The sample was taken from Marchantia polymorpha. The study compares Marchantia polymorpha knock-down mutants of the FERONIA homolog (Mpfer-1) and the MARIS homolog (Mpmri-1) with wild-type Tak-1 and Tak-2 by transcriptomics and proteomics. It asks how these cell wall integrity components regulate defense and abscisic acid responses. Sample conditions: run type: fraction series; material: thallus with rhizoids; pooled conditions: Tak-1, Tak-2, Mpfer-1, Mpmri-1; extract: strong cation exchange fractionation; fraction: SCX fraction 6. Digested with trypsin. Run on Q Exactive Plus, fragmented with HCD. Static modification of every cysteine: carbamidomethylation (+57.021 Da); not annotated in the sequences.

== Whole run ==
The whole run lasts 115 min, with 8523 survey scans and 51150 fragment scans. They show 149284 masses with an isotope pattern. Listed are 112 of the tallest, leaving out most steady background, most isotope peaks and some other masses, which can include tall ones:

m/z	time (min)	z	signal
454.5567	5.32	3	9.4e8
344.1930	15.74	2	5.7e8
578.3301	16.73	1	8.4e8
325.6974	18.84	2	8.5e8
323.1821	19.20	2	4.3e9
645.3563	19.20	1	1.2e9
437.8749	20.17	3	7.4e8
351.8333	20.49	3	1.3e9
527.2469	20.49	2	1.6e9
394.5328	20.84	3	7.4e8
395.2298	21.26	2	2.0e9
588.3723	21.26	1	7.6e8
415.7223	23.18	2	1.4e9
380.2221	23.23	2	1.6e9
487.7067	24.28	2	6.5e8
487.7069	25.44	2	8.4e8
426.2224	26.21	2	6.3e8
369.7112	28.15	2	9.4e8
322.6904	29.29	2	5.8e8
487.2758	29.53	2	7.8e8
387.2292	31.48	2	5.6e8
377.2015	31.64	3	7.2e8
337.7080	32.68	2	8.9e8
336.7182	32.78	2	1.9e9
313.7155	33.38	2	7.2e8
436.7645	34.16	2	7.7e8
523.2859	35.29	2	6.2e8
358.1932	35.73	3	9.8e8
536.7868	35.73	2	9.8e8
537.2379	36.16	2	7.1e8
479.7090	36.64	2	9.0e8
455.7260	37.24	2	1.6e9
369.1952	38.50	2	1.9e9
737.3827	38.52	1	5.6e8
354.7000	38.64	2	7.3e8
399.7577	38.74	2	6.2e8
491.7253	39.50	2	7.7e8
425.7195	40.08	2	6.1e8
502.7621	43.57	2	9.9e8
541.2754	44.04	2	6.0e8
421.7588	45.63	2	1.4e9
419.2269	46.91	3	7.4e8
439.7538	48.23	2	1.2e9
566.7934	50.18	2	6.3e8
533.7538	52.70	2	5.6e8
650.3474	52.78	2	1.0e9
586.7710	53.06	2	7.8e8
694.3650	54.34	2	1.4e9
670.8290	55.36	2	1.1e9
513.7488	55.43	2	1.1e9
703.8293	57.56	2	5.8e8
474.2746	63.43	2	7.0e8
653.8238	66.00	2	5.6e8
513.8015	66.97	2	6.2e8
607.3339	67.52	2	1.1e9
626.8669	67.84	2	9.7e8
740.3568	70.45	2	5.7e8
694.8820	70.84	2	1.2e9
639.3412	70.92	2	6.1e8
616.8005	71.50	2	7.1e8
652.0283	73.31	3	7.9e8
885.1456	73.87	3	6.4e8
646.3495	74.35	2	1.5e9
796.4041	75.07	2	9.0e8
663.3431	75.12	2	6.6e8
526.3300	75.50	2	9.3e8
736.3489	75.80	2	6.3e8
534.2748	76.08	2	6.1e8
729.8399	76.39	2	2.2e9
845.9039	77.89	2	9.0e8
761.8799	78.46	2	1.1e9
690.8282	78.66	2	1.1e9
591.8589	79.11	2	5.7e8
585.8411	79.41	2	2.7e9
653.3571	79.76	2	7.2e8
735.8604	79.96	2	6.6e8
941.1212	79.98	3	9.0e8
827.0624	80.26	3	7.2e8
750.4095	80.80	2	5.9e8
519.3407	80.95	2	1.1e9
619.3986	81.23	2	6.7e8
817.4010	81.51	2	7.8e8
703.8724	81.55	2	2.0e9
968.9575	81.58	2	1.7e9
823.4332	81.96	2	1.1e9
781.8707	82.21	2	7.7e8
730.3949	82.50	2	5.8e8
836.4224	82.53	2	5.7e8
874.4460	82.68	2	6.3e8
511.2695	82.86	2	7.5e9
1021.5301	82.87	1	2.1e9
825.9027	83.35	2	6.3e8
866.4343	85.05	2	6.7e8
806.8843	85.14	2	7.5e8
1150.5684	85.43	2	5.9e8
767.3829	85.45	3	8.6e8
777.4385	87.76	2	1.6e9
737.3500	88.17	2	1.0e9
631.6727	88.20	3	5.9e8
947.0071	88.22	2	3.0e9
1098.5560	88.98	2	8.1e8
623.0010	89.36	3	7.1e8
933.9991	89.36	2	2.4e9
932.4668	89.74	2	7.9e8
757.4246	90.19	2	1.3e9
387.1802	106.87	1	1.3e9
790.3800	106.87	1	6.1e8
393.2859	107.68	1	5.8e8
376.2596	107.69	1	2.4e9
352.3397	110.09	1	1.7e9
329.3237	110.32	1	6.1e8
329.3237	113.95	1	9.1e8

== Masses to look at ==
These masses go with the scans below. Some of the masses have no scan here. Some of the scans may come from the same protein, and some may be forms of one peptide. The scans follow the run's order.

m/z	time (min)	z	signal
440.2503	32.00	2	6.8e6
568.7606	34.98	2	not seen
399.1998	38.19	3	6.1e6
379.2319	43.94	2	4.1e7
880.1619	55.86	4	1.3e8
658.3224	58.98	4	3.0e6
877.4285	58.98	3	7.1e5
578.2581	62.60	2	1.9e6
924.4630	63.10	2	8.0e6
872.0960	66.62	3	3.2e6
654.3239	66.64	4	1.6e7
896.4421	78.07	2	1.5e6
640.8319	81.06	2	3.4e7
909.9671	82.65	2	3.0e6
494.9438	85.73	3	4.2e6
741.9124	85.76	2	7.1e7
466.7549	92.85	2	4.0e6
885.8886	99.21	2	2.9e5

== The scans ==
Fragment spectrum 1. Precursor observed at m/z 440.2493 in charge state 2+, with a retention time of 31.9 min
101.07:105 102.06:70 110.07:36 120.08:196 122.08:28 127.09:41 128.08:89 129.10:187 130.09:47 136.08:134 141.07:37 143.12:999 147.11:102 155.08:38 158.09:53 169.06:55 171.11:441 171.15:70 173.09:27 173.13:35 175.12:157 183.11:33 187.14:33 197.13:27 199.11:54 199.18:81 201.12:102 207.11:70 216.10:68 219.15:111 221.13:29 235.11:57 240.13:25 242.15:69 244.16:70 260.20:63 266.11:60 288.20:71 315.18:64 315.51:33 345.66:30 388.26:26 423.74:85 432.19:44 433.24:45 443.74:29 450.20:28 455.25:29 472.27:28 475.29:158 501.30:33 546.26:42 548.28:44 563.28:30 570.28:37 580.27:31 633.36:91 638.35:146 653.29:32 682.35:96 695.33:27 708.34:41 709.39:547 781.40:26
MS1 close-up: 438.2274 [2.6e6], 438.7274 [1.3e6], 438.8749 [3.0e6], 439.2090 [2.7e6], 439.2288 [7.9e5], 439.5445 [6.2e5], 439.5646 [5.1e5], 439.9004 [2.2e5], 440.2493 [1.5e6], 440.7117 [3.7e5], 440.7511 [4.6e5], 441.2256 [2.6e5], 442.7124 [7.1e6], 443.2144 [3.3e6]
Assignments:
- imm. Q, 101.07
- y1-H2O, 129.10
- y1-NH3, 130.09
- imm. Y, 136.08
- a2, 143.12
- y1, 147.11
- b2, 171.11
- int AY-CO, 207.11
- int SQ, 216.10
- int AY, 235.11
- b3, 242.15
- y2, 260.20
- y3, 388.26
- int AYSQ, 450.20
- y4, 475.29
- y5, 638.35
- y6, 709.39
Shortlist: {"AVAYSQLK": 0.99}
Protein: Mitochondrial import receptor subunit TOM6 homolog (Mp_1g11140, A0AAF6ANW9)

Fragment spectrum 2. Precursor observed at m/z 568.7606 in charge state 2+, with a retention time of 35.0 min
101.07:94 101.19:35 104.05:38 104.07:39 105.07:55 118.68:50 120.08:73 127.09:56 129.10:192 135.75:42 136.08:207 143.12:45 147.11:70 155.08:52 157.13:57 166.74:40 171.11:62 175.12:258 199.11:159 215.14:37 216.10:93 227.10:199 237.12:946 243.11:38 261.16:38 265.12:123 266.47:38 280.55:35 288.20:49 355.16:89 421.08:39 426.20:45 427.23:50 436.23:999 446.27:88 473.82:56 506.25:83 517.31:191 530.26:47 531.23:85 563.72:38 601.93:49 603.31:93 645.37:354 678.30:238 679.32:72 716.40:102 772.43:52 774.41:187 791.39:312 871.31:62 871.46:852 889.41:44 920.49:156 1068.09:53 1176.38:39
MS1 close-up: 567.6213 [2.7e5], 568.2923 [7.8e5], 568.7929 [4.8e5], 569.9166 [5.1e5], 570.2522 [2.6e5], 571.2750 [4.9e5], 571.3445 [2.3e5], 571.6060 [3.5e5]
Assignments: no ion series assigned
Shortlist: none found

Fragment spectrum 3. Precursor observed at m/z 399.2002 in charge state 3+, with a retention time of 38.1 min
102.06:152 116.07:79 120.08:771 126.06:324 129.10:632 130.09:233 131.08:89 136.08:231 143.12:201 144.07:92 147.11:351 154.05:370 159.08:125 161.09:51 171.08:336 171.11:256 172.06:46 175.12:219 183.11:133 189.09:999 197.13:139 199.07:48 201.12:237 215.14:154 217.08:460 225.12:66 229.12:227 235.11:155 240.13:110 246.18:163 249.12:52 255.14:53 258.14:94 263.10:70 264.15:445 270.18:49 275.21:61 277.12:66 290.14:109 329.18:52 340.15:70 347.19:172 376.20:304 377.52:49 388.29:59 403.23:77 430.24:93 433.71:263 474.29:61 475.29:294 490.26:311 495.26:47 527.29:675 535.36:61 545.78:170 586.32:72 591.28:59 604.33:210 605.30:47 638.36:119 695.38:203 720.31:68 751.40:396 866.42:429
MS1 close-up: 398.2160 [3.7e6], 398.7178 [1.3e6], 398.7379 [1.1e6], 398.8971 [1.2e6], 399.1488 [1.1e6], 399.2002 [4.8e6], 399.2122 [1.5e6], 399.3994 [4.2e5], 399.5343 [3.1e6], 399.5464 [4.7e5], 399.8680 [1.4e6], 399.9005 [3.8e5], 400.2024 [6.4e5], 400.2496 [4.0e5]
Assignments:
- imm. E, 102.06
- imm. F, 120.08
- y1-H2O, 129.10
- y1-NH3, 130.09
- y1, 147.11
- a2, 189.09
- b2-H2O, 199.07
- int LD-CO, 201.12
- b2, 217.08
- int LD, 229.12
- int DF-CO, 235.11
- int FE-CO, 249.12
- y2-H2O, 258.14
- int DF, 263.10
- int FE, 277.12
- y3-H2O, 329.18
- y3, 347.19
- y6++, 376.20
- y7++, 433.71
- y4, 475.29
- y8++, 490.26
- y9-H2O++, 545.78
- y5-H2O, 586.32
- y5, 604.33
- y6, 751.40
- y7, 866.42
Shortlist: {"SELDFEKAEK": 0.99}
Protein: aspartate--tRNA ligase (Mp_4g09670, A0AAF6B867)

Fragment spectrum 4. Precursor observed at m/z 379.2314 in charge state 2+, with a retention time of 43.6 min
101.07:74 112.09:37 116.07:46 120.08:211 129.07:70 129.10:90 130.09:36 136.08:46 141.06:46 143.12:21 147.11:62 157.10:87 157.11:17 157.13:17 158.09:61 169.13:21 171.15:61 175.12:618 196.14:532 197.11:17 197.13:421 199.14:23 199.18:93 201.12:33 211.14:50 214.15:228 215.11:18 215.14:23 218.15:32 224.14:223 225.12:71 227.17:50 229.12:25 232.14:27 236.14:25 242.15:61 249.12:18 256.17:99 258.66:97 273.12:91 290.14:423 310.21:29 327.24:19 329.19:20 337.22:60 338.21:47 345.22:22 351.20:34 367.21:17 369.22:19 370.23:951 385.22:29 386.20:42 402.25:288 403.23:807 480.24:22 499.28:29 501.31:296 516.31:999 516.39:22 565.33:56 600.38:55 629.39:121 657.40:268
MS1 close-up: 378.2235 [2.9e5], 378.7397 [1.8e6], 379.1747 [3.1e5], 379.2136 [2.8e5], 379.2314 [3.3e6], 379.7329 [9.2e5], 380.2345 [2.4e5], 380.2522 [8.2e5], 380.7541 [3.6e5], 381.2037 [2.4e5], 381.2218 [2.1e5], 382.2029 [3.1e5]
Assignments: no ion series assigned
Shortlist: not identified
Some peaks fit a peptide that may have been co-isolated: VGVVGLGR, 2+, precursor 378.74. Ions: b2 157.10, y1 175.12, y2 232.14, b3 256.17, y3 345.22, y4 402.25, y5 501.31, y6 600.38, y7 657.40

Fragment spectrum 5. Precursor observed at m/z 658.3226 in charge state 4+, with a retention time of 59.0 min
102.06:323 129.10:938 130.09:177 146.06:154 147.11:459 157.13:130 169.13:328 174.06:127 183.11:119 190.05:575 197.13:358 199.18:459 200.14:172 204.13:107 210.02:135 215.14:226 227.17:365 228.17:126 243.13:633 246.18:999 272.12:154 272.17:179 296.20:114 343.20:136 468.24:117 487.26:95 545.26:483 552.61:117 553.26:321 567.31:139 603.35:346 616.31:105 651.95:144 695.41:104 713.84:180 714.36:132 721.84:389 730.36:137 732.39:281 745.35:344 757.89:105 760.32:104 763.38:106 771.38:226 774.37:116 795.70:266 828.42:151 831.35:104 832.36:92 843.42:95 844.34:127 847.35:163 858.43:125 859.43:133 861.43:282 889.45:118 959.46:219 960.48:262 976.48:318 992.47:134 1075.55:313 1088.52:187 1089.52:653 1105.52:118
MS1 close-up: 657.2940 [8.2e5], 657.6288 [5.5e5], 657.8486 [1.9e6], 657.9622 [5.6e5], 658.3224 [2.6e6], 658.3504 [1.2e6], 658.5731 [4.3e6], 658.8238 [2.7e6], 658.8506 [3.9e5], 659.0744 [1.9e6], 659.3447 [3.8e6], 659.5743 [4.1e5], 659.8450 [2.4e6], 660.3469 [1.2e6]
Assignments:
- imm. E, 102.06
- y1-H2O, 129.10
- y1-NH3, 130.09
- y1, 147.11
- b1, 190.05
- y2-H2O, 228.17
- y2, 246.18
- int VGD, 272.12
- int PVV, 296.20
- y3-H2O, 343.20
- int PVVGD, 468.24
- y10++, 545.26
- y16+++, 552.61
- y6, 603.35
- b13++, 721.84
- y14++, 730.36
- y7, 732.39
- b14++, 771.38
- b22+++, 795.70
- y16++, 828.42
- y8-H2O, 843.42
- b7, 847.35
- y8, 861.43
- y9, 992.47
- y10, 1089.52
Shortlist: {"(ac)-M(ox)EDDKVAKPVVGDVPMEEGGKDVK": 0.99}
Protein: aspartate--tRNA ligase (Mp_4g09670, A0AAF6B867)

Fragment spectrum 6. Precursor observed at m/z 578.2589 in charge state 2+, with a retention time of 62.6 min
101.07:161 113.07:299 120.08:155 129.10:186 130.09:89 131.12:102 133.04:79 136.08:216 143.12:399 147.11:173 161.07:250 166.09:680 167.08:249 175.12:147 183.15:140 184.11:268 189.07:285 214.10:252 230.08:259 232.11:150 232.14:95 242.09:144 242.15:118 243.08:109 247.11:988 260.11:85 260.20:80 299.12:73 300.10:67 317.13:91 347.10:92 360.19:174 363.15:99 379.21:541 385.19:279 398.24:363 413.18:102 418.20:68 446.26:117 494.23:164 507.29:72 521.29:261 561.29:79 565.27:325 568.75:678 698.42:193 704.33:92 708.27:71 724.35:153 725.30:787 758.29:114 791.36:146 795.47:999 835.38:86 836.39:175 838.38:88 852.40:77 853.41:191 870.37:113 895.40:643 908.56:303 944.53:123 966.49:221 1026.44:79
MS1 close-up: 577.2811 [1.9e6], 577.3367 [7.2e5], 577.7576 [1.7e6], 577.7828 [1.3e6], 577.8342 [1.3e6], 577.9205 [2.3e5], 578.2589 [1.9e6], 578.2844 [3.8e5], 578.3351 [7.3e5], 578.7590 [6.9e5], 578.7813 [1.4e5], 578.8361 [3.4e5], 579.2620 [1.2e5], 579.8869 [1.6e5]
Assignments:
- a1, 101.07
- imm. F, 120.08
- imm. C(cam), 133.04
- y1, 175.12
- a2, 232.11
- y2, 232.14
- b2-H2O, 242.09
- b2-NH3, 243.08
- b2, 260.11
- b3-H2O, 299.12
- b3-NH3, 300.10
- b3, 317.13
- int CAD, 347.10
- y6++, 363.15
- y3, 379.21
- b4-NH3, 413.18
- y4, 494.23
- y5, 565.27
- prec-H2O++, 568.75
- y6-NH3, 708.27
- y6, 725.30
- b7-H2O, 758.29
- y7, 838.38
- y8, 895.40
- y9, 1026.44
Shortlist: {"QMGICADFGR isolated at M+1": 0.99}
Protein: aspartate--tRNA ligase (Mp_4g09670, A0AAF6B867)

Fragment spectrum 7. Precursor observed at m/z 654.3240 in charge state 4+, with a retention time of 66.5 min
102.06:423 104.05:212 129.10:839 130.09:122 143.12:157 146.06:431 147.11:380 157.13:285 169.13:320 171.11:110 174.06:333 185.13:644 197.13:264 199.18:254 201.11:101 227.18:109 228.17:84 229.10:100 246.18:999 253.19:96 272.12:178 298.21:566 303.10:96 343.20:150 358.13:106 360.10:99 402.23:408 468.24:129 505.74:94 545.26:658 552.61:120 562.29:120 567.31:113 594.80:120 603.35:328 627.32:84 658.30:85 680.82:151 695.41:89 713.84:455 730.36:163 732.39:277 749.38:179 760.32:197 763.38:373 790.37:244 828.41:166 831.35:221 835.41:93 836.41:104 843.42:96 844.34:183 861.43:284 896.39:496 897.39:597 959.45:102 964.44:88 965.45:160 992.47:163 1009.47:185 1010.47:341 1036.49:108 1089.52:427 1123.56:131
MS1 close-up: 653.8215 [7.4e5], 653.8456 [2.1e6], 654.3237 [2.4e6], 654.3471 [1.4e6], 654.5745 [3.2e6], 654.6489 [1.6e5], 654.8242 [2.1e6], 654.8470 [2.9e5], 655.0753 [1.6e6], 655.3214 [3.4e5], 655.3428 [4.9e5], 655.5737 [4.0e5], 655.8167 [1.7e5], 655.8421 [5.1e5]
Relative to scan 5, this peptide measures about 15.99 Da lighter. The peaks in common include scan 5's y7, y8, y9, y10, y10++, y14++, y16++ and y16+++. Shifted by that mass, divided by the ion's charge: that scan's b1 to 174.06, b7 to 831.35, b13++ to 713.84, b14++ to 763.38, b22+++ to 790.37.
Assignments:
- imm. E, 102.06
- imm. M, 104.05
- y1-H2O, 129.10
- y1-NH3, 130.09
- int VA-CO, 143.12
- a1, 146.06
- y1, 147.11
- int PV-CO, 169.13
- int VA, 171.11
- b1, 174.06
- int PV, 197.13
- int PM-CO, 201.11
- y2-H2O, 228.17
- int PM, 229.10
- y2, 246.18
- int VGD, 272.12
- b2, 303.10
- y3-H2O, 343.20
- int EDD, 360.10
- int PVVGD, 468.24
- y10++, 545.26
- y16+++, 552.61
- int PVVGDV, 567.31
- y11++, 594.80
- y6, 603.35
- y13++, 680.82
- b13++, 713.84
- y14++, 730.36
- y7, 732.39
- b6, 760.32
- b14++, 763.38
- b22+++, 790.37
- y16++, 828.41
- b7, 831.35
- y8-H2O, 843.42
- y8, 861.43
- b8, 959.45
- y9, 992.47
- y10, 1089.52
Shortlist: {"(ac)-MEDDKVAKPVVGDVPMEEGGKDVK": 0.99}
Protein: aspartate--tRNA ligase (Mp_4g09670, A0AAF6B867)
Probable co-eluting peptide: ALLIGCNYPGTK, 2+, precursor 653.85. Ions: b2 185.13, b3 298.21, y4 402.23, y8 896.39, y9 1009.47

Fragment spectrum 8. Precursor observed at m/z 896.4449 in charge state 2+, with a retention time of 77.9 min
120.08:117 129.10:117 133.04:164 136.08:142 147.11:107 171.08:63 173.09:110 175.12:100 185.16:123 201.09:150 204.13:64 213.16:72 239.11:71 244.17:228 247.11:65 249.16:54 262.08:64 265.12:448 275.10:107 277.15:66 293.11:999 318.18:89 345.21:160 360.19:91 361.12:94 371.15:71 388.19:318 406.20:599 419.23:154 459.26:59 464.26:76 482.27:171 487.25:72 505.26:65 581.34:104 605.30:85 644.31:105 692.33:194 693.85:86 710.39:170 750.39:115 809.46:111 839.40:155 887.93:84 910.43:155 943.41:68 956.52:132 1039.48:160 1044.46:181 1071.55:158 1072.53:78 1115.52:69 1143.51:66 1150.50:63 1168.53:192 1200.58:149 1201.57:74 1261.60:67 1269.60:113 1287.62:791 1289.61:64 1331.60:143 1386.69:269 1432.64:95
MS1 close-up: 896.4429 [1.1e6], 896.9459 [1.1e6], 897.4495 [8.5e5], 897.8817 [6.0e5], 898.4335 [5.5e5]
Assignments:
- imm. F, 120.08
- y1-H2O, 129.10
- imm. Y, 136.08
- y1, 147.11
- int LV-CO, 185.16
- int LV, 213.16
- int HT, 239.11
- y2, 244.17
- int YL-CO, 249.16
- a2, 265.12
- b2-H2O, 275.10
- int YL, 277.15
- b2, 293.11
- y3, 345.21
- b3-H2O, 388.19
- b3, 406.20
- y4-H2O, 464.26
- y4, 482.27
- b4-H2O, 487.25
- b4, 505.26
- y5, 581.34
- y11++, 644.31
- y12++, 693.85
- y6, 710.39
- y13++, 750.39
- prec-NH3++, 887.93
- y8, 956.52
- y9, 1071.55
- y10, 1200.58
- y11-H2O, 1269.60
- y11, 1287.62
- y12, 1386.69
Shortlist: {"EYLVSEDFVEVHTPK": 0.99}
Protein: aspartate--tRNA ligase (Mp_4g09670, A0AAF6B867)
Probable co-eluting peptide: AECTYEEAFSWTNGK, 2+, precursor 896.88. Ions: b2 201.09, y2 204.13, y3 318.18, b3 361.12, y4 419.23, y5 605.30, y6 692.33, y7 839.40, y8 910.43, y9 1039.48, y10 1168.53, y11 1331.60, y12 1432.64

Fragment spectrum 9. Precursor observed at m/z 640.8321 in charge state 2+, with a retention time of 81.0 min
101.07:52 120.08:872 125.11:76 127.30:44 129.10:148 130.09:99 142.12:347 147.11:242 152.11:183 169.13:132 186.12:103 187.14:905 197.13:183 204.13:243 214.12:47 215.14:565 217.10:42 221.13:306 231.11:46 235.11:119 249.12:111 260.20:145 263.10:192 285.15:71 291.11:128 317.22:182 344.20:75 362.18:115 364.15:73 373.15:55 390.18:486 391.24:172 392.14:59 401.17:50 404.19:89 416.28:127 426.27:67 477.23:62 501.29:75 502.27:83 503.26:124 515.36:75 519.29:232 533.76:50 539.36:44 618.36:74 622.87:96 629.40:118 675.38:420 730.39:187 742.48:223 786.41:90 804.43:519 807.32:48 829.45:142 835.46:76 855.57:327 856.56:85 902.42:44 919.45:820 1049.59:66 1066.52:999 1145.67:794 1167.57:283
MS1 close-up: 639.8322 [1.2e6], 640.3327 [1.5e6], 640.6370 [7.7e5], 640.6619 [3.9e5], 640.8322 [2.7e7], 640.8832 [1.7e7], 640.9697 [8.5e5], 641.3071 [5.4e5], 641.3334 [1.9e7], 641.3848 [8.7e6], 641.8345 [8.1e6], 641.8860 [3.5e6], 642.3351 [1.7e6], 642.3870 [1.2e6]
Assignments:
- imm. Q, 101.07
- imm. F, 120.08
- y1-H2O, 129.10
- y1-NH3, 130.09
- y1, 147.11
- a2, 187.14
- b2-H2O, 197.13
- b2, 215.14
- int TF-CO, 221.13
- int TF-H2O, 231.11
- int FD-CO, 235.11
- int TF, 249.12
- y2, 260.20
- int FD, 263.10
- int GVQ, 285.15
- b3-H2O, 344.20
- int TFD, 364.15
- y3, 391.24
- int FDE, 392.14
- int DEGV, 401.17
- b4, 477.23
- y4-H2O, 501.29
- y4-NH3, 502.27
- y4, 519.29
- y9++, 533.76
- y5, 618.36
- y6, 675.38
- y7-H2O, 786.41
- y7, 804.43
- y8-NH3, 902.42
- y8, 919.45
- y9, 1066.52
- y10, 1167.57
Shortlist: {"LTFDEGVQMLK": 0.99}
Protein: aspartate--tRNA ligase (Mp_4g09670, A0AAF6B867)

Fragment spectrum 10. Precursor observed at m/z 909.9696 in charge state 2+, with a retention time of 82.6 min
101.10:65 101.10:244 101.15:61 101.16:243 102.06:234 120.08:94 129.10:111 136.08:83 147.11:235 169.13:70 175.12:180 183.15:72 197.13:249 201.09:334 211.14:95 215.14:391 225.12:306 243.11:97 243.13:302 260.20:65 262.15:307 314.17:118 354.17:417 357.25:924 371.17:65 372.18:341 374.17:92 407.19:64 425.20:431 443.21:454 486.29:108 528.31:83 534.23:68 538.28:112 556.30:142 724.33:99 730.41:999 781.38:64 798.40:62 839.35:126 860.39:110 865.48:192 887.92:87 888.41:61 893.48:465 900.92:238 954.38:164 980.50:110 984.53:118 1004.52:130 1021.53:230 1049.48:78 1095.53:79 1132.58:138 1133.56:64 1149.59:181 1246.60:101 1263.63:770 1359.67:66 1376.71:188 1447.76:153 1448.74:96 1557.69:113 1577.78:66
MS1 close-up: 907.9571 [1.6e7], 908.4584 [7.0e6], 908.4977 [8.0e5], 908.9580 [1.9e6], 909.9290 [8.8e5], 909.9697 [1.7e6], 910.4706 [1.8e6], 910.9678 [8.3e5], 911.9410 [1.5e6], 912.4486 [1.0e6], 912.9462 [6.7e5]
Assignments:
- a1, 102.06
- imm. F, 120.08
- y1-H2O, 129.10
- imm. Y, 136.08
- y1, 147.11
- int PL-CO, 183.15
- int EA, 201.09
- int PL, 211.14
- a2, 215.14
- b2-H2O, 225.12
- int NQ, 243.11
- b2, 243.13
- y2, 260.20
- int LEA, 314.17
- b3-H2O, 354.17
- y3, 357.25
- int NQQ, 371.17
- b3, 372.18
- int PFE, 374.17
- b4-H2O, 425.20
- b4, 443.21
- y4, 486.29
- a5, 528.31
- int NQQY, 534.23
- b5-H2O, 538.28
- b5, 556.30
- y6, 730.41
- b7, 798.40
- y7, 893.48
- y8, 1021.53
- y9, 1149.59
- y10, 1263.63
- y11, 1376.71
- y12, 1447.76
Shortlist: {"ELEAINQQYPFEPLK": 0.99}
Protein: aspartate--tRNA ligase (Mp_4g09670, A0AAF6B867)

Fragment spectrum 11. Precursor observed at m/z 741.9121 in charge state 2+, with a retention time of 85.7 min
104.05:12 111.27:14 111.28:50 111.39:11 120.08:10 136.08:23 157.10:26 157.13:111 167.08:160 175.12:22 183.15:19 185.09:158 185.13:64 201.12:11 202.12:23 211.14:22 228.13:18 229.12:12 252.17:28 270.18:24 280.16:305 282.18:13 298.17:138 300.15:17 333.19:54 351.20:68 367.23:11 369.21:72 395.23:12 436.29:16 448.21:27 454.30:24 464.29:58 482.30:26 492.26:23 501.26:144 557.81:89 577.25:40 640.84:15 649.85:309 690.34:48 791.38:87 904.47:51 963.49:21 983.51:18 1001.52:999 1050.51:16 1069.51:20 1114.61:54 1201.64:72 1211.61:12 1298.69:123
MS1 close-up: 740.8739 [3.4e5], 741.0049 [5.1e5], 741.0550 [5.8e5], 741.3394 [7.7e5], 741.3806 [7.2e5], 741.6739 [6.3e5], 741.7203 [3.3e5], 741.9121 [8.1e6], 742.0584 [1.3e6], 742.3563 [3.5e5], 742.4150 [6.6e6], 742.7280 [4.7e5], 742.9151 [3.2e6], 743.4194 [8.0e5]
Assignments:
- int PS-CO, 157.10
- a2, 157.13
- int PS-H2O, 167.08
- y1, 175.12
- int LP-CO, 183.15
- int PS, 185.09
- b2, 185.13
- int SL, 201.12
- int LP, 211.14
- int LPS-H2O, 280.16
- b3, 282.18
- int LPS, 298.17
- y3, 333.19
- b4-H2O, 351.20
- b4, 369.21
- int PSLP, 395.23
- y4, 448.21
- a5, 454.30
- b5-H2O, 464.29
- b5, 482.30
- y9-H2O++, 492.26
- y9++, 501.26
- y10++, 557.81
- y5, 577.25
- y12-H2O++, 640.84
- y12++, 649.85
- y6, 690.34
- y7, 791.38
- y8, 904.47
- y9-H2O, 983.51
- y9, 1001.52
- y10, 1114.61
- y11, 1201.64
- y12, 1298.69
Shortlist: {"ALPSLPLTLEDASR": 0.99}
Protein: aspartate--tRNA ligase (Mp_4g09670, A0AAF6B867)

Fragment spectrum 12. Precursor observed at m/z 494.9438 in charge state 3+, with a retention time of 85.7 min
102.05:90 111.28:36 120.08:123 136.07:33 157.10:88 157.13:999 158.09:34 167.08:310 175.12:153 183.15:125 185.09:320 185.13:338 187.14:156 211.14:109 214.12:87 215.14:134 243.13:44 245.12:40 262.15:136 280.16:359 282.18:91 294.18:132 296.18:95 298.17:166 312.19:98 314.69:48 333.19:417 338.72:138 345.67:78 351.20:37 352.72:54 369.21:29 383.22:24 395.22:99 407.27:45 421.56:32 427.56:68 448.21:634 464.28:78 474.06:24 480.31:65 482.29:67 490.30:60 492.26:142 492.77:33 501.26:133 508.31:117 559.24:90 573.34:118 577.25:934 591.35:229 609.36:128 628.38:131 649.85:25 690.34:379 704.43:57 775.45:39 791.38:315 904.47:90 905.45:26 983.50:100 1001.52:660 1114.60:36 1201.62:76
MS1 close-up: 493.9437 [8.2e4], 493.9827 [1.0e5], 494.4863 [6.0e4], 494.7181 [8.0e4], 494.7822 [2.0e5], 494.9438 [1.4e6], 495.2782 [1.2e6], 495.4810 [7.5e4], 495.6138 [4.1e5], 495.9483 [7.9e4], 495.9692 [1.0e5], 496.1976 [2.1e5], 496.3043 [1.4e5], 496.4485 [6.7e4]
Same neutral mass as scan 11, at another charge and at about the same time. Shared peaks include scan 11's y5, y6, y7, y8, y9, y9++, y10 and y12++.
Assignments:
- imm. E, 102.05
- int PS-CO, 157.10
- a2, 157.13
- y1-NH3, 158.09
- int PS-H2O, 167.08
- y1, 175.12
- int LP-CO, 183.15
- int PS, 185.09
- b2, 185.13
- int LT-CO, 187.14
- int LP, 211.14
- int LT, 215.14
- int LE, 243.13
- y2-NH3, 245.12
- y2, 262.15
- int LPS-H2O, 280.16
- b3, 282.18
- int PLT-H2O, 294.18
- int LPS, 298.17
- int PLT, 312.19
- y3, 333.19
- y6++, 345.67
- b4-H2O, 351.20
- b4, 369.21
- int PSLP, 395.22
- y4, 448.21
- b5-H2O, 464.28
- b5, 482.29
- y9-H2O++, 492.26
- y9++, 501.26
- int PSLPL, 508.31
- y5-H2O, 559.24
- y5, 577.25
- int PSLPLT, 609.36
- y12++, 649.85
- y6, 690.34
- y7, 791.38
- y8, 904.47
- y9-H2O, 983.50
- y9, 1001.52
- y10, 1114.60
Shortlist: {"ALPSLPLTLEDASR": 0.99}
Protein: aspartate--tRNA ligase (Mp_4g09670, A0AAF6B867)

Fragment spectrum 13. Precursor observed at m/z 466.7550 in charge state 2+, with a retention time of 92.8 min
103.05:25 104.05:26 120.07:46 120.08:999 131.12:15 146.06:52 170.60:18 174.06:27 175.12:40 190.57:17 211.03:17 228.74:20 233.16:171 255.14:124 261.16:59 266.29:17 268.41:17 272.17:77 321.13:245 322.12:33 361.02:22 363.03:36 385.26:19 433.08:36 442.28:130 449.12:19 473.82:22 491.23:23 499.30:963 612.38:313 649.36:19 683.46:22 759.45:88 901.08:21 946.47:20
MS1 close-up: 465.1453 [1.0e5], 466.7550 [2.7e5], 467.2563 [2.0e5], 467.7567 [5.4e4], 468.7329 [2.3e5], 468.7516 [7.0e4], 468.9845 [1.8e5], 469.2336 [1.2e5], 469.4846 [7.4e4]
Assignments:
- imm. M, 104.05
- imm. F, 120.08
- a1, 146.06
- b1, 174.06
- y1, 175.12
- int FL-CO, 233.16
- y2-NH3, 255.14
- int FL, 261.16
- y2, 272.17
- b2, 321.13
- y3, 385.26
- y4, 442.28
- b4, 491.23
- y5, 499.30
- y6, 612.38
- y7, 759.45
Shortlist: {"(ac)-MFLGGLPR": 0.99}
Protein: Mitochondrial import receptor subunit TOM6 homolog (Mp_1g11140, A0AAF6ANW9)

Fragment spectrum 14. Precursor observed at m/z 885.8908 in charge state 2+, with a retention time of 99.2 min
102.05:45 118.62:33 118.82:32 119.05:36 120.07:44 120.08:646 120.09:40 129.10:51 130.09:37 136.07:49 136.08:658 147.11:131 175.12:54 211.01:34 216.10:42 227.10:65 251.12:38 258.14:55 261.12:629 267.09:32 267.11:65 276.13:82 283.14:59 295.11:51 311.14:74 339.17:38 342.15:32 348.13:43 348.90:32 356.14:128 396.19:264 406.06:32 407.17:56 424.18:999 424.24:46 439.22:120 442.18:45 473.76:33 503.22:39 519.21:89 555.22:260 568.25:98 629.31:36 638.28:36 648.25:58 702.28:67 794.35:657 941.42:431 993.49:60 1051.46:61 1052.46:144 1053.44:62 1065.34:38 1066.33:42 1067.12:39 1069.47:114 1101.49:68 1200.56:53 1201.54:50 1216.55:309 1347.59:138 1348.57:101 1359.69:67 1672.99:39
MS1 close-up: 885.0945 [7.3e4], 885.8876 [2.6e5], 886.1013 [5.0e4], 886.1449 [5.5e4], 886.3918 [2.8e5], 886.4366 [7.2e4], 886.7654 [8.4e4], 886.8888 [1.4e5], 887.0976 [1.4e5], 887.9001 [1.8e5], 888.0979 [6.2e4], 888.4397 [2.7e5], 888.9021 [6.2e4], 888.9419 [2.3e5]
Assignments:
- imm. E, 102.05
- imm. F, 120.08
- y1-H2O, 129.10
- y1-NH3, 130.09
- imm. Y, 136.08
- y1, 147.11
- int PE, 227.10
- y2-H2O, 258.14
- b2, 261.12
- int YM-CO, 267.11
- int FQ, 276.13
- int FY-CO, 283.14
- int YM, 295.11
- int FY, 311.14
- int PEE, 356.14
- a3, 396.19
- int MFQ, 407.17
- b3, 424.18
- y3, 439.22
- int FYM, 442.18
- int PEEY, 519.21
- b4, 555.22
- y4, 568.25
- int PEEYE, 648.25
- b5, 702.28
- y6, 794.35
- y7, 941.42
- y8-H2O, 1051.46
- y8-NH3, 1052.46
- y8, 1069.47
- y9, 1216.55
- y10, 1347.59
Shortlist: {"(ac)-AFYMFQFPEEYEK": 0.99}
Protein: SHSP domain-containing protein (AXG93_2402s1140, A0A176VV99)

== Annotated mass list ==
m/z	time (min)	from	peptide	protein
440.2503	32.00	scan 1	AVAYSQLK	Mitochondrial import receptor subunit TOM6 homolog (A0AAF6ANW9)
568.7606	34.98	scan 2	unassigned	-
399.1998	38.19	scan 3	SELDFEKAEK	aspartate--tRNA ligase (A0AAF6B867)
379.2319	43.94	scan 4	unassigned	-
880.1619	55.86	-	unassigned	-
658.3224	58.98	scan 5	(ac)-M(ox)EDDKVAKPVVGDVPMEEGGKDVK	aspartate--tRNA ligase (A0AAF6B867)
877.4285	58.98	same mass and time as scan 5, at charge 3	(ac)-M(ox)EDDKVAKPVVGDVPMEEGGKDVK	aspartate--tRNA ligase (A0AAF6B867)
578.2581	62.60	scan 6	QMGICADFGR isolated at M+1	aspartate--tRNA ligase (A0AAF6B867)
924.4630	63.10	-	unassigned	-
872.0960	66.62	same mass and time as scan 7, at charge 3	(ac)-MEDDKVAKPVVGDVPMEEGGKDVK	aspartate--tRNA ligase (A0AAF6B867)
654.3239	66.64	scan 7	(ac)-MEDDKVAKPVVGDVPMEEGGKDVK	aspartate--tRNA ligase (A0AAF6B867)
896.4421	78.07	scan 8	EYLVSEDFVEVHTPK	aspartate--tRNA ligase (A0AAF6B867)
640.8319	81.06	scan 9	LTFDEGVQMLK	aspartate--tRNA ligase (A0AAF6B867)
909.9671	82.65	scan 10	ELEAINQQYPFEPLK	aspartate--tRNA ligase (A0AAF6B867)
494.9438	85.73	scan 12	ALPSLPLTLEDASR	aspartate--tRNA ligase (A0AAF6B867)
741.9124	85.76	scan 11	ALPSLPLTLEDASR	aspartate--tRNA ligase (A0AAF6B867)
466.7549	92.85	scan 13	(ac)-MFLGGLPR	Mitochondrial import receptor subunit TOM6 homolog (A0AAF6ANW9)
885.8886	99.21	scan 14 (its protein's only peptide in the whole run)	(ac)-AFYMFQFPEEYEK	SHSP domain-containing protein (A0A176VV99) (rests on one peptide)

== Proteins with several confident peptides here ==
- Scans 1 and 13: 2 peptides of Mitochondrial import receptor subunit TOM6 homolog (Mp_1g11140, A0AAF6ANW9). These scans cover residues 1-8 and 13-20 of its 56 residues.
- Scans 3, 5, 6, 7, 8, 9, 10, 11 and 12: 7 peptides of aspartate--tRNA ligase (Mp_4g09670, A0AAF6B867). These scans cover residues 1-24, 186-209, 251-265, 298-307, 367-381 and 389-399 of its 544 residues.